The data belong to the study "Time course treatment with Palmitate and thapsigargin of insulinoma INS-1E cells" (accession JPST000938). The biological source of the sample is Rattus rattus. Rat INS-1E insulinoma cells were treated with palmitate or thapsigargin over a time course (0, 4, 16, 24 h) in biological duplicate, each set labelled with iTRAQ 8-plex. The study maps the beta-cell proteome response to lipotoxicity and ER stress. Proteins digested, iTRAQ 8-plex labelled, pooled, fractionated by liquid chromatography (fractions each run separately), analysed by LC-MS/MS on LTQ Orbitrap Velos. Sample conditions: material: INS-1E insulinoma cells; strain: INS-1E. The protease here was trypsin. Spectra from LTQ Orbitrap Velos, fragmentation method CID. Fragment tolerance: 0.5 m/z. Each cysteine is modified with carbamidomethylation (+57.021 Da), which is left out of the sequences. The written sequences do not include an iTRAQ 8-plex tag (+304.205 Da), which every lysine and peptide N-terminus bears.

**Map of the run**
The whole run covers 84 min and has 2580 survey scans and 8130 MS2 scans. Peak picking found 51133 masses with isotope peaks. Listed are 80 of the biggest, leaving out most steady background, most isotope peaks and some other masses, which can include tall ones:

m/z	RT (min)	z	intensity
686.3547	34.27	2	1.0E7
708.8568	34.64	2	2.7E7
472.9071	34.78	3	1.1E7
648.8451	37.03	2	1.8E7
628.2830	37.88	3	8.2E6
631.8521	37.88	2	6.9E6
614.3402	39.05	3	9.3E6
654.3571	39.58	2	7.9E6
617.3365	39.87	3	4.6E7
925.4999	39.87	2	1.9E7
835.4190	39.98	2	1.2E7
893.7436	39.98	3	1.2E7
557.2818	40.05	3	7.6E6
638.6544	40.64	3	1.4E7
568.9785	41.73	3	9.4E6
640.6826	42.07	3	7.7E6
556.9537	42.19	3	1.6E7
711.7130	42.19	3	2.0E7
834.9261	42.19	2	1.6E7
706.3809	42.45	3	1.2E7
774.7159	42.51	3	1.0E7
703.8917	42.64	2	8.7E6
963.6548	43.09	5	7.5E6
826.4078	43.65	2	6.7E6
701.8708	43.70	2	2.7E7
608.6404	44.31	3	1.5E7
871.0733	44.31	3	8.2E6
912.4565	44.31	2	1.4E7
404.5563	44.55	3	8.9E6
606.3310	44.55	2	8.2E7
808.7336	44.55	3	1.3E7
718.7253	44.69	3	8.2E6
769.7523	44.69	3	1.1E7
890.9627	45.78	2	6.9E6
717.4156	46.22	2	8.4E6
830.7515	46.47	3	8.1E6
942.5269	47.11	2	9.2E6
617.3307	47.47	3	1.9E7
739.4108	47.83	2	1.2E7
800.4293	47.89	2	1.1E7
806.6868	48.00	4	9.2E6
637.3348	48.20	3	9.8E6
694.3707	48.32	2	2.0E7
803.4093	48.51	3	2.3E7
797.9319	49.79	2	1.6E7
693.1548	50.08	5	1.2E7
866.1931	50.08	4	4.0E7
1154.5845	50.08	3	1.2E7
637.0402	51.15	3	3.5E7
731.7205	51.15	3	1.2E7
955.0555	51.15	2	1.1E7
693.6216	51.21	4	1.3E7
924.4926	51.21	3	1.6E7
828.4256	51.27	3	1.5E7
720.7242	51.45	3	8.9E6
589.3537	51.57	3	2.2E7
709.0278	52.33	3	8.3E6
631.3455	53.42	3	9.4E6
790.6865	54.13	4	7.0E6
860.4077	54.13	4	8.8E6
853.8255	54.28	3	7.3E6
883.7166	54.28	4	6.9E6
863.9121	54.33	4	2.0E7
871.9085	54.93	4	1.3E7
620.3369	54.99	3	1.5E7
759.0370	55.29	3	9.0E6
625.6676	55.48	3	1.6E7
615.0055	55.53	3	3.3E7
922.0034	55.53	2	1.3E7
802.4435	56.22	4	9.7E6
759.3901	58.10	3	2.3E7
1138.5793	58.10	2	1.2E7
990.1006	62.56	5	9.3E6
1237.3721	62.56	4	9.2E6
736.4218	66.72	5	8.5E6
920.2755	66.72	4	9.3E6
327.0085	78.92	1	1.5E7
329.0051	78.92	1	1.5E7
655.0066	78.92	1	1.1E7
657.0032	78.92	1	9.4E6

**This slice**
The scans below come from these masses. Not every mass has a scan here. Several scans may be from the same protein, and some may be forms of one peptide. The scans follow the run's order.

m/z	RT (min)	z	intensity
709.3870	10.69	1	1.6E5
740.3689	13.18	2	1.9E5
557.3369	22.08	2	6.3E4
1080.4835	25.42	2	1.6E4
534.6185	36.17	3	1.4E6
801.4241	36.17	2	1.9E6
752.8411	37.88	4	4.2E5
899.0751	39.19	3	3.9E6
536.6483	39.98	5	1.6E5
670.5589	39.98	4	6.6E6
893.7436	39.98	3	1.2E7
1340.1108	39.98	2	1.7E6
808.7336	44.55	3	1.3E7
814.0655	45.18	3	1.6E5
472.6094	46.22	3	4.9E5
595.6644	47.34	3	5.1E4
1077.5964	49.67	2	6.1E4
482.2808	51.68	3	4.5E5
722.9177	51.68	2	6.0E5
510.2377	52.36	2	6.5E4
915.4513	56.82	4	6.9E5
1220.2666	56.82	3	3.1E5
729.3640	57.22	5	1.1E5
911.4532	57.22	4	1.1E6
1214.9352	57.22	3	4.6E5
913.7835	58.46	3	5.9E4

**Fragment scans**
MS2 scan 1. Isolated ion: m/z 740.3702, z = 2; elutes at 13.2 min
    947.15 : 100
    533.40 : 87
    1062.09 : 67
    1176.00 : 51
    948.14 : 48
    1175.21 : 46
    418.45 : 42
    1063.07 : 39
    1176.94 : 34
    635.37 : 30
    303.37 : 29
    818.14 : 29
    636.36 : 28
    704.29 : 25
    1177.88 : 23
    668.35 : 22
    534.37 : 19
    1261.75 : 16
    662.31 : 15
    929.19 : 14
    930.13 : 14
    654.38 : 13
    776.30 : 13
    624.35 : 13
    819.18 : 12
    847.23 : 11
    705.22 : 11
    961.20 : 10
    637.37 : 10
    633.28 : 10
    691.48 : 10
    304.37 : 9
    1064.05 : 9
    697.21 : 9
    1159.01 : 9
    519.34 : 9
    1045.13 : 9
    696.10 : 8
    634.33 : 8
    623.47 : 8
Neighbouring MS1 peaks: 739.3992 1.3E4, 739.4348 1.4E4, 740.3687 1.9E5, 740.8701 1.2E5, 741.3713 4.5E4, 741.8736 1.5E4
First choice: IDENANSEQR
Reliability: 0.99
Protein: E1A-binding protein p400 (Ep400, A0A0G2JU09, Rattus norvegicus)
Labelled peaks: 303.37 [y2] | 519.34 [y4] | 633.28 [y5] | 704.29 [y6] | 818.14 [y7] | 947.15 [y8] | 1062.09 [y9] | 418.45 [b1] | 533.40 [b2] | 662.31 [b3] | 776.30 [b4] | 847.23 [b5] | 961.20 [b6] | 534.37 [b2 13C] | 705.22 [y6 13C] | 819.18 [y7 13C] | 948.14 [y8 13C] | 1063.07 [y9 13C]

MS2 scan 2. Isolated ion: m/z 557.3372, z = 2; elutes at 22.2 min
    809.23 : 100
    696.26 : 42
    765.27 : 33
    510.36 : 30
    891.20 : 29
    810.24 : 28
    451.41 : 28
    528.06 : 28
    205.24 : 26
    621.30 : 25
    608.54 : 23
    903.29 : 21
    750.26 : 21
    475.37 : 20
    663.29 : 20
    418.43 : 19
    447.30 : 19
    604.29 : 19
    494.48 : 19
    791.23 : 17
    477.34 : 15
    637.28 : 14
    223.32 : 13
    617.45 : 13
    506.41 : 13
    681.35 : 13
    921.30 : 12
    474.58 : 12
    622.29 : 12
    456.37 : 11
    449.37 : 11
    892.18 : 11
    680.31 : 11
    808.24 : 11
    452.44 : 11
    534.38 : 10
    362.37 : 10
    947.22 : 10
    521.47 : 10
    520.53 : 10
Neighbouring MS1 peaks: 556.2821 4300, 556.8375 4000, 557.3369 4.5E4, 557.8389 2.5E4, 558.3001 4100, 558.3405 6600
First choice: none found

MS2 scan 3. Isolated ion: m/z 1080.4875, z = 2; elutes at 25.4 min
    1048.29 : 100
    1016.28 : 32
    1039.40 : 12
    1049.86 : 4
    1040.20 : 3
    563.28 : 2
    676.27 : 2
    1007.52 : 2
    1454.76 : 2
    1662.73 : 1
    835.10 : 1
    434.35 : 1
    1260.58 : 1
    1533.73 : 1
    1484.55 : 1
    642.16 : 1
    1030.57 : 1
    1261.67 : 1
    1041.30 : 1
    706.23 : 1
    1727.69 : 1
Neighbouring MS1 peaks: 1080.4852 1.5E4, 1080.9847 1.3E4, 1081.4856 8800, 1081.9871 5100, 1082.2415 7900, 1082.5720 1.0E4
First choice: EEICNEM(ox)VEQM(ox)QQR
Reliability: 0.90
Protein: Kinesin-like protein (Kif20a, A6J2V3, Rattus norvegicus)
Labelled peaks: 706.23 [y5] | 563.28 [b2]

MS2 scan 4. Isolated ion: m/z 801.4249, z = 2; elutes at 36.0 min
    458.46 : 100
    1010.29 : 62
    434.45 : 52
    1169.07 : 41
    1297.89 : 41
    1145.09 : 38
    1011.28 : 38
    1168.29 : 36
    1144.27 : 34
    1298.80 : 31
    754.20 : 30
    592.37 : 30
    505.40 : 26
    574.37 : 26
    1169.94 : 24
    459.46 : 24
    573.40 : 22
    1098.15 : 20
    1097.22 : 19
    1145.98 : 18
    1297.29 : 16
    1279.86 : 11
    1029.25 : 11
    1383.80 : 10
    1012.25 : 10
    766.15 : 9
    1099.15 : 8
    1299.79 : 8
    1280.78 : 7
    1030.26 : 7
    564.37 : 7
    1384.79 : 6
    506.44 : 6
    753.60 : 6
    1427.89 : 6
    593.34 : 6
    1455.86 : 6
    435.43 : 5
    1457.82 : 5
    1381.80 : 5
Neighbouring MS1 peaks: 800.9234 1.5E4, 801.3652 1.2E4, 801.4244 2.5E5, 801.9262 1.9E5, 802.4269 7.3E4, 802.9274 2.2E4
First choice: EASPNPEDGIIR
Reliability: 0.99
Protein: Plexin-B2 (Plxnb2, A6K7K6, Rattus norvegicus)
Labelled peaks: 458.46 [y4] | 573.40 [y5] | 1010.29 [y9] | 1168.29 [y11] | 434.45 [b1] | 505.40 [b2] | 592.37 [b3] | 1427.89 [b11] | 574.37 [b3-H2O] | 564.37 [a3] | 435.43 [b1 13C] | 459.46 [y4 13C] | 506.44 [b2 13C] | 593.34 [b3 13C] | 1011.28 [y9 13C]

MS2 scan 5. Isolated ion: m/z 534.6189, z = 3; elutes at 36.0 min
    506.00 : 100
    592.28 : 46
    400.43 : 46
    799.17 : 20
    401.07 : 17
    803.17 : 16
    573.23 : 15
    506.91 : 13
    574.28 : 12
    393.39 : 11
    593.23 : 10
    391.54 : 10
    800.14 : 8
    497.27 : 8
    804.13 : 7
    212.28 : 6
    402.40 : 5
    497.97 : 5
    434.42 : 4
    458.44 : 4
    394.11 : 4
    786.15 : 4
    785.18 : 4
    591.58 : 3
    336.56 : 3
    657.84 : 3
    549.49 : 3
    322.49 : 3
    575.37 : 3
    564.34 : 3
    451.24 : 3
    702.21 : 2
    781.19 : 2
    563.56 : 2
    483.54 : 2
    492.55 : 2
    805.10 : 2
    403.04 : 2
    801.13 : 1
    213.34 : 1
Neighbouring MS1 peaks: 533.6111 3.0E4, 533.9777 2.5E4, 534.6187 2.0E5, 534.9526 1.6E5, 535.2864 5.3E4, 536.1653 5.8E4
First choice: EASPNPEDGIIR
Reliability: 0.99
Protein: Plexin-B2 (Plxnb2, A6K7K6, Rattus norvegicus)
Labelled peaks: 401.07 [y3] | 573.23 [y5] | 702.21 [y6] | 799.17 [y7] | 400.43 [y7^2+] | 506.00 [y9^2+] | 549.49 [y10^2+] | 592.28 [b3] | 803.17 [b5] | 657.84 [b10^2+] | 391.54 [y7-H2O^2+ or y7-NH3^2+] | 593.23 [b3 13C] | 800.14 [y7 13C] | 804.13 [b5 13C]

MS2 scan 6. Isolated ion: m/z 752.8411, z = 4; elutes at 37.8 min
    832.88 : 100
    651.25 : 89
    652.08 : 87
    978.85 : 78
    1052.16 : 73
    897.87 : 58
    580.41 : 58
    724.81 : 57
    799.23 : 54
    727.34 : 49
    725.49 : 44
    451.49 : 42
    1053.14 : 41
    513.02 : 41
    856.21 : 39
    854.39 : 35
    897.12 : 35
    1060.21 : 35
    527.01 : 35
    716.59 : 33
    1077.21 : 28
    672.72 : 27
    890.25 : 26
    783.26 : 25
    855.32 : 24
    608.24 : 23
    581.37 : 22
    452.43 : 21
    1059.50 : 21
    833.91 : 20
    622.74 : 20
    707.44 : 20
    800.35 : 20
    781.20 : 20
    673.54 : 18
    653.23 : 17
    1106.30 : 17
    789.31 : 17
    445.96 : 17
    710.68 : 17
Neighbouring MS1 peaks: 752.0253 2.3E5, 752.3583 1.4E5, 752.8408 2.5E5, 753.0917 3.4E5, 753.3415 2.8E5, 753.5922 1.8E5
First choice: no confident match

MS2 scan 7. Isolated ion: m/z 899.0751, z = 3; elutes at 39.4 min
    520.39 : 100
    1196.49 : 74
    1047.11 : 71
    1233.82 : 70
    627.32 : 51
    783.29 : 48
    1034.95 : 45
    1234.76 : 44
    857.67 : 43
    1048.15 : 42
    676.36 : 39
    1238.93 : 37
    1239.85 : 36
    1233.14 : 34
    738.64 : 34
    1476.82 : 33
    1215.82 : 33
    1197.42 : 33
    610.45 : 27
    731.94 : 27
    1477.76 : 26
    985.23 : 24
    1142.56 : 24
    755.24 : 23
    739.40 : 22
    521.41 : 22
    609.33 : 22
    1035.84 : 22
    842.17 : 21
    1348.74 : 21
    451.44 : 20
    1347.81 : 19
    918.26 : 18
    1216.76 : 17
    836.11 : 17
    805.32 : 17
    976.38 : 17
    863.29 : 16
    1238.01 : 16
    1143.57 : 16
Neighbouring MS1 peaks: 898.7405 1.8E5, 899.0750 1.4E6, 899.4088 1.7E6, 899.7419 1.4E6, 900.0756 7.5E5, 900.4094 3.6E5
First choice: TYADYESVNECM(diox)EGVCK
Reliability: 0.40
Protein: Enhancer of rudimentary homolog (Erh, A0A8I6GLN9, Rattus norvegicus), if the peptide is right
Labelled peaks: 451.44 [y1] | 610.45 [y7^2+] | 731.94 [y9^2+] | 755.24 [b4] | 918.26 [b5] | 738.64 [b10^2+]

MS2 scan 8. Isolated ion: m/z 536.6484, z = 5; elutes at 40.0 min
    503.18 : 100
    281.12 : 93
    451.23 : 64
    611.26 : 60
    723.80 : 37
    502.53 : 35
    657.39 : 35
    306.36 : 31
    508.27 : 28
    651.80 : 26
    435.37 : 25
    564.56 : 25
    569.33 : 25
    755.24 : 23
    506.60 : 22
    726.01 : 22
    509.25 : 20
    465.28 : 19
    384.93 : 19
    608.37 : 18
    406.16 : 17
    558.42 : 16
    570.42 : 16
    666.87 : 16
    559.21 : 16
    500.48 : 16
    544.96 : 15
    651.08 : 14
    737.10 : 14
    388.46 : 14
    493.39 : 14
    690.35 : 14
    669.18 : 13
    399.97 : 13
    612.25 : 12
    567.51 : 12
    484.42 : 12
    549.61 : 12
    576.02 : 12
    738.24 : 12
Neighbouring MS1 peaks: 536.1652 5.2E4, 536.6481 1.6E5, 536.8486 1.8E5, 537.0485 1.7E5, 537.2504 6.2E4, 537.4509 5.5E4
First choice: TYADYESVNECM(ox)EGVCK
Reliability: 0.90
Protein: Enhancer of rudimentary homolog (Erh, A0A8I6GLN9, Rattus norvegicus)
Labelled peaks: 451.23 [y1] | 611.26 [y2] | 306.36 [y2^2+] | 666.87 [y8^2+] | 723.80 [y9^2+] | 406.16 [b1] | 569.33 [b2] | 755.24 [b4] | 608.37 [b8-H2O^2+]

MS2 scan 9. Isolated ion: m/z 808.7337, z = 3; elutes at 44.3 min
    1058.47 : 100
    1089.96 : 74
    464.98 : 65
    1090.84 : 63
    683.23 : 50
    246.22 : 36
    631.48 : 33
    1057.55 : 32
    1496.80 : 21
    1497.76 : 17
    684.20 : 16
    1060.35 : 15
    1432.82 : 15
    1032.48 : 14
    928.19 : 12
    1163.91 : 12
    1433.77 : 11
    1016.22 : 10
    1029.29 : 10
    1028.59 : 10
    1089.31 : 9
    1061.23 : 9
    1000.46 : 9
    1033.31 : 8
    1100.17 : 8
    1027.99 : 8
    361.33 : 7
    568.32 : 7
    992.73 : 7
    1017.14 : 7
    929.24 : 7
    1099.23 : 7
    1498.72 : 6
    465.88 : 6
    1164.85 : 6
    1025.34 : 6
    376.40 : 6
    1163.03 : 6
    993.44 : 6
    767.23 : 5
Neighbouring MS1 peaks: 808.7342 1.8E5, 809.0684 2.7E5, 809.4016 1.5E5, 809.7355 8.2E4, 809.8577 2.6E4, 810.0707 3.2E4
First choice: AM(ox)GNLQIDFADPQRADDAR
Reliability: 0.90
Protein: Guanine nucleotide-binding protein G(i) subunit alpha-2 (Gnai2, P04897, Rattus norvegicus)
Labelled peaks: 246.22 [y2] | 361.33 [y3] | 464.98 [y8^2+] | 631.48 [y11^2+] | 376.40 [b1] | 1163.91 [b8] | 1496.80 [b11] | 1032.48 [b16^2+] | 1089.96 [b17^2+] | 1016.22 [y18-H2O^2+] | 1164.85 [b8 13C] | 1497.76 [b11 13C]

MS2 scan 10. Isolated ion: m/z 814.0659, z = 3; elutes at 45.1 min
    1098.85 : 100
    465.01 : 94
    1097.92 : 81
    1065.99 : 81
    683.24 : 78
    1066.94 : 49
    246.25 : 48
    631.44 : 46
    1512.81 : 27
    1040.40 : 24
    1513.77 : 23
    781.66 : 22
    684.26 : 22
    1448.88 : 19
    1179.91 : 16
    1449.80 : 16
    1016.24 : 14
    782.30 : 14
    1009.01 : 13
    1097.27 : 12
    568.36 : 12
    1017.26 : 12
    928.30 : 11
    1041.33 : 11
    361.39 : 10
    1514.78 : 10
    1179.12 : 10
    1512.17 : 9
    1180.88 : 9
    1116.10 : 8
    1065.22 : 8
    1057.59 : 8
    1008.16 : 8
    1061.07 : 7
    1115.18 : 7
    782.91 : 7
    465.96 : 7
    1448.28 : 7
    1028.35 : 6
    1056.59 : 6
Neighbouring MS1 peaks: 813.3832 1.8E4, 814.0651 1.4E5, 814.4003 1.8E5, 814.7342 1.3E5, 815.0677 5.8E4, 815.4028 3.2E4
First choice: AM(diox)GNLQIDFADPQRADDAR
Reliability: 0.35
Protein: Guanine nucleotide-binding protein G(i) subunit alpha-2 (Gnai2, P04897, Rattus norvegicus), if the peptide is right
Labelled peaks: 246.25 [y2] | 361.39 [y3] | 928.30 [y8] | 465.01 [y8^2+] | 631.44 [y11^2+] | 1179.91 [b8] | 1512.81 [b11] | 1040.40 [b16^2+] | 1097.92 [b17^2+] | 683.24 [y18-H2O^3+] | 568.36 [a3] | 1180.88 [b8 13C] | 1513.77 [b11 13C]

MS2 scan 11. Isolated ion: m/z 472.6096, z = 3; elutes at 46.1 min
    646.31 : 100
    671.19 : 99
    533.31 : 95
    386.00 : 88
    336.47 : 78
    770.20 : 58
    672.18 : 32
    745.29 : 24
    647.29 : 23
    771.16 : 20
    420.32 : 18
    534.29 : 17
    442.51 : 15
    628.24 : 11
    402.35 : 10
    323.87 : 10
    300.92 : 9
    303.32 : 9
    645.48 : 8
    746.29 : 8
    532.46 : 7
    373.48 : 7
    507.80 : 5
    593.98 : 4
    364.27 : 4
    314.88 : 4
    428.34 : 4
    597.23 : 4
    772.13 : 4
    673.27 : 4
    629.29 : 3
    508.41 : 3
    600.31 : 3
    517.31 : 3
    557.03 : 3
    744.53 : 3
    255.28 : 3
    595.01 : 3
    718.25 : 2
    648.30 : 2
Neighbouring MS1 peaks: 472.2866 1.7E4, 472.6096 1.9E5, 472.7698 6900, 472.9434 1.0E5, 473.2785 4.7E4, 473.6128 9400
First choice: EVLVPQSRSP
Reliability: 0.90
Protein: Xaa-Pro aminopeptidase 1 (Xpnpep1, A6JHT5, Rattus norvegicus)
Labelled peaks: 671.19 [y6] | 336.47 [y6^2+] | 770.20 [y7] | 386.00 [y7^2+] | 442.51 [y8^2+] | 533.31 [b2] | 646.31 [b3] | 323.87 [b3^2+] | 745.29 [b4] | 628.24 [b3-H2O] | 534.29 [b2 13C] | 629.29 [b3-H2O 13C] | 647.29 [b3 13C] | 672.18 [y6 13C] | 746.29 [b4 13C] | 771.16 [y7 13C]

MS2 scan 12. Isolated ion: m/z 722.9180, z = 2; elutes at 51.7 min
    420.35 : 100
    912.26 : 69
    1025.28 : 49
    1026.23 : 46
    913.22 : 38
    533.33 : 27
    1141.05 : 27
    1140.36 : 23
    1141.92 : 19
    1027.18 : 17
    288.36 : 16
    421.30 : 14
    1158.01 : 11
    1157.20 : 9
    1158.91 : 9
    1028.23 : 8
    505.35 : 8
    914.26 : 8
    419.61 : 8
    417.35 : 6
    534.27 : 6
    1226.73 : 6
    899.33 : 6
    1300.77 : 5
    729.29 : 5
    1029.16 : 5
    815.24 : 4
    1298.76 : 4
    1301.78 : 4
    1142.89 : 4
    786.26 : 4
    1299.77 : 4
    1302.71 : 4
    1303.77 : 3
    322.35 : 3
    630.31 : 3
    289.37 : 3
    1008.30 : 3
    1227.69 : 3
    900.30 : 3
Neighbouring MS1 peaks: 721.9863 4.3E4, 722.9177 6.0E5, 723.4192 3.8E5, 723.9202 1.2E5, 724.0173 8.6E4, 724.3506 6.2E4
First choice: DLPVGLEELR
Reliability: 0.99
Protein: [histone H3]-trimethyl-L-lysine(4) demethylase (Kdm5c, A0ABK0LYB6, Rattus norvegicus)
Labelled peaks: 288.36 [y2] | 815.24 [y7] | 912.26 [y8] | 1025.28 [y9] | 420.35 [b1] | 533.33 [b2] | 630.31 [b3] | 729.29 [b4] | 786.26 [b5] | 899.33 [b6] | 1157.20 [b8] | 1008.30 [y9-NH3] | 505.35 [a2] | 421.30 [b1 13C] | 534.27 [b2 13C] | 900.30 [b6 13C] | 913.22 [y8 13C]

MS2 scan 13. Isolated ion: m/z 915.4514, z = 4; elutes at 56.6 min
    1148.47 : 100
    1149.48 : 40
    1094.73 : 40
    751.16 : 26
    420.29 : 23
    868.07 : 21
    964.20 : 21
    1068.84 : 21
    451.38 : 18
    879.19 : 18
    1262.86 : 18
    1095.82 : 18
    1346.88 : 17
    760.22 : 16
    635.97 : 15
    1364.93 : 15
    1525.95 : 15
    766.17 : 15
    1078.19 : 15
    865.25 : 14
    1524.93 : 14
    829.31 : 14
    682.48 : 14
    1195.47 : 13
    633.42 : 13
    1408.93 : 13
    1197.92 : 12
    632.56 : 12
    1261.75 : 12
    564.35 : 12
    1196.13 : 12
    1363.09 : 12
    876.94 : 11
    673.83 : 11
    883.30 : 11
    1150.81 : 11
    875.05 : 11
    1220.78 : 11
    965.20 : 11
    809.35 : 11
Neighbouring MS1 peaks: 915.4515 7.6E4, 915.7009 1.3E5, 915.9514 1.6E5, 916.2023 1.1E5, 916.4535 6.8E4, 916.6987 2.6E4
First choice: M(ox)NTLLANGEVPGLFEGDEYATLM(diox)TQCK
Reliability: 0.35
Protein: Cytoplasmic dynein 1 heavy chain 1 (Dync1h1, P38650, Rattus norvegicus), if the peptide is right
Labelled peaks: 876.94 [y12^2+] | 1148.47 [y17^2+] | 1197.92 [y18^2+] | 964.20 [b6] | 1078.19 [b7] | 1524.93 [b25^2+] | 865.25 [a5] | 1262.86 [y19^2+ or b21-H2O^2+] | 965.20 [b6 13C]

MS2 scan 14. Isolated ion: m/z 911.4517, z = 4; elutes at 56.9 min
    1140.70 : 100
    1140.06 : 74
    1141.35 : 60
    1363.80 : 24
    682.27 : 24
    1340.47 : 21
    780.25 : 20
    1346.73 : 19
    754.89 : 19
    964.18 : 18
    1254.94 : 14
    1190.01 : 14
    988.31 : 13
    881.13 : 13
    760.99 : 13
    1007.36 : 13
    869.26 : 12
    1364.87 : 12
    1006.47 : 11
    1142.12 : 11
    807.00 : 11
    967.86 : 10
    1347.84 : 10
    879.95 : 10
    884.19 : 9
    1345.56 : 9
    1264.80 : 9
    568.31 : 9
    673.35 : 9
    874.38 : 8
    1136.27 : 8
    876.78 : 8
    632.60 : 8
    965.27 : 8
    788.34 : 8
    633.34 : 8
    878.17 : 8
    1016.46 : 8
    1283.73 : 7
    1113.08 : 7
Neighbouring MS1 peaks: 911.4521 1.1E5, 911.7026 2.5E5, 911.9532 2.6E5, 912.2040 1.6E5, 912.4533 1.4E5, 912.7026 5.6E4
First choice: M(ox)NTLLANGEVPGLFEGDEYATLM(ox)TQCK
Reliability: 0.90
Protein: Cytoplasmic dynein 1 heavy chain 1 (Dync1h1, P38650, Rattus norvegicus)
Labelled peaks: 1007.36 [y14^2+] | 1140.70 [y17^2+] | 1190.01 [y18^2+] | 1254.94 [y19^2+] | 1340.47 [y21^2+] | 780.25 [b4] | 1345.56 [b10-H2O] | 807.00 [b13-H2O^2+]

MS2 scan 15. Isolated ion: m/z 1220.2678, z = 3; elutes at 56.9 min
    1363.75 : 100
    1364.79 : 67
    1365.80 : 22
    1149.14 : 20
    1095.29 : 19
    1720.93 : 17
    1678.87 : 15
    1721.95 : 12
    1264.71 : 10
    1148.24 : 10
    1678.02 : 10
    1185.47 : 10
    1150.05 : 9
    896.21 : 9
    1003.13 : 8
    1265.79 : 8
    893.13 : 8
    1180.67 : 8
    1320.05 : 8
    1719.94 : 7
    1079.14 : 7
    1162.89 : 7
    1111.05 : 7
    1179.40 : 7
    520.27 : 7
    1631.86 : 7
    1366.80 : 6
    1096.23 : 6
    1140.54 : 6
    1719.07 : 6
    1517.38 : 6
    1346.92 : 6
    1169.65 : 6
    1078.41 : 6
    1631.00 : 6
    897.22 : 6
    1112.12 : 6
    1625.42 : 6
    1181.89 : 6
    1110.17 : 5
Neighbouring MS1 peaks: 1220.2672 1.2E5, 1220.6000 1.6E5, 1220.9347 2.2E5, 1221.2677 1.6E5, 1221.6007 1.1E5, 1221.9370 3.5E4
First choice: M(ox)NTLLANGEVPGLFEGDEYATLM(diox)TQCK
Reliability: 0.30
Protein: Cytoplasmic dynein 1 heavy chain 1 (Dync1h1, P38650, Rattus norvegicus), if the peptide is right
Labelled peaks: 1003.13 [y5] | 1148.24 [y17^2+] | 1078.41 [b7] | 1264.71 [b9] | 1363.75 [b10] | 1095.29 [b18-H2O^2+] | 1265.79 [b9 13C] | 1364.79 [b10 13C]

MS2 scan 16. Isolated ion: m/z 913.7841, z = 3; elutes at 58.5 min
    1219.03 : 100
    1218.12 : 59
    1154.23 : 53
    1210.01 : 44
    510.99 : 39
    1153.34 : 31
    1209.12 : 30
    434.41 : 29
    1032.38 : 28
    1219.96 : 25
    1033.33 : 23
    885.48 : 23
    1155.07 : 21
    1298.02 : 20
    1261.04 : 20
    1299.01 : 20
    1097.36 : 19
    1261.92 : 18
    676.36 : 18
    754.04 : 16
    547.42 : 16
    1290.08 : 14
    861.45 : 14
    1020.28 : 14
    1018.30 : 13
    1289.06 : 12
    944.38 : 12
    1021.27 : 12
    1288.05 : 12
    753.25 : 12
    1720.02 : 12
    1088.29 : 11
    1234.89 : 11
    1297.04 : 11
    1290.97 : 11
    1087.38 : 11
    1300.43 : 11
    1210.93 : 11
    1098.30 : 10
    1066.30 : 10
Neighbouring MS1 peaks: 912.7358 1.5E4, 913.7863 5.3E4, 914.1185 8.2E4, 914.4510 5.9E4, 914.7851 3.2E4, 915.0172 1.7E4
First choice: ELETQISELQEDLESERACR
Reliability: 0.90
Protein: Myosin-9 (Myh9, Q62812, Rattus norvegicus)
Labelled peaks: 1020.28 [y8] | 510.99 [y8^2+] | 753.25 [y12^2+] | 861.45 [y14^2+] | 1032.38 [y17^2+] | 1097.36 [y18^2+] | 1153.34 [y19^2+] | 434.41 [b1] | 547.42 [b2] | 676.36 [b3] | 1720.02 [b12]

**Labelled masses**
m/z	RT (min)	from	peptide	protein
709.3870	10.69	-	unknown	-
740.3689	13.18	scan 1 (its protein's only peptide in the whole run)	IDENANSEQR	Ep400 (rests on one peptide)
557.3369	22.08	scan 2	unknown	-
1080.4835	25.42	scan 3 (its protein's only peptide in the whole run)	EEICNEM(ox)VEQM(ox)QQR	Kif20a (rests on one peptide)
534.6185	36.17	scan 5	EASPNPEDGIIR	Plxnb2
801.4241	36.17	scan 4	EASPNPEDGIIR	Plxnb2
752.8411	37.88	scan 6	unknown	-
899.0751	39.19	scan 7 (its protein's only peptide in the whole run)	TYADYESVNECM(diox)EGVCK (only a guess)	Erh, if the peptide is right (rests on one peptide)
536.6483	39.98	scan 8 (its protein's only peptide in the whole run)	TYADYESVNECM(ox)EGVCK	Erh (rests on one peptide)
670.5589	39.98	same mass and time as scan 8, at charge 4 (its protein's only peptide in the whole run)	TYADYESVNECM(ox)EGVCK	Erh (rests on one peptide)
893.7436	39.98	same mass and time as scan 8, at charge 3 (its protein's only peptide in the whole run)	TYADYESVNECM(ox)EGVCK	Erh (rests on one peptide)
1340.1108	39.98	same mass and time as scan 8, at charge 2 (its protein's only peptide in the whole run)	TYADYESVNECM(ox)EGVCK	Erh (rests on one peptide)
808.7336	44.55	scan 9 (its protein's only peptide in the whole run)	AM(ox)GNLQIDFADPQRADDAR	Gnai2 (rests on one peptide)
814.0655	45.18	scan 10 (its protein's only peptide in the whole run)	AM(diox)GNLQIDFADPQRADDAR (only a guess)	Gnai2, if the peptide is right (rests on one peptide)
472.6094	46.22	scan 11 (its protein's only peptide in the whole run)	EVLVPQSRSP	Xpnpep1 (rests on one peptide)
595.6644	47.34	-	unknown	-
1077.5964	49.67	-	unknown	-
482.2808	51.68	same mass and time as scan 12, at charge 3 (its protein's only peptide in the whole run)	DLPVGLEELR	Kdm5c (rests on one peptide)
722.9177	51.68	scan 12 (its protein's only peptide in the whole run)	DLPVGLEELR	Kdm5c (rests on one peptide)
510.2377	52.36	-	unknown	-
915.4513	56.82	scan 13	M(ox)NTLLANGEVPGLFEGDEYATLM(diox)TQCK (only a guess)	Dync1h1, if the peptide is right
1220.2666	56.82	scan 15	M(ox)NTLLANGEVPGLFEGDEYATLM(diox)TQCK (only a guess)	Dync1h1, if the peptide is right
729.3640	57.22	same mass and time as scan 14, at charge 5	M(ox)NTLLANGEVPGLFEGDEYATLM(ox)TQCK	Dync1h1
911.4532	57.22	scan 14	M(ox)NTLLANGEVPGLFEGDEYATLM(ox)TQCK	Dync1h1
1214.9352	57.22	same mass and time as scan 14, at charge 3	M(ox)NTLLANGEVPGLFEGDEYATLM(ox)TQCK	Dync1h1
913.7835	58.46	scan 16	ELETQISELQEDLESERACR	Myh9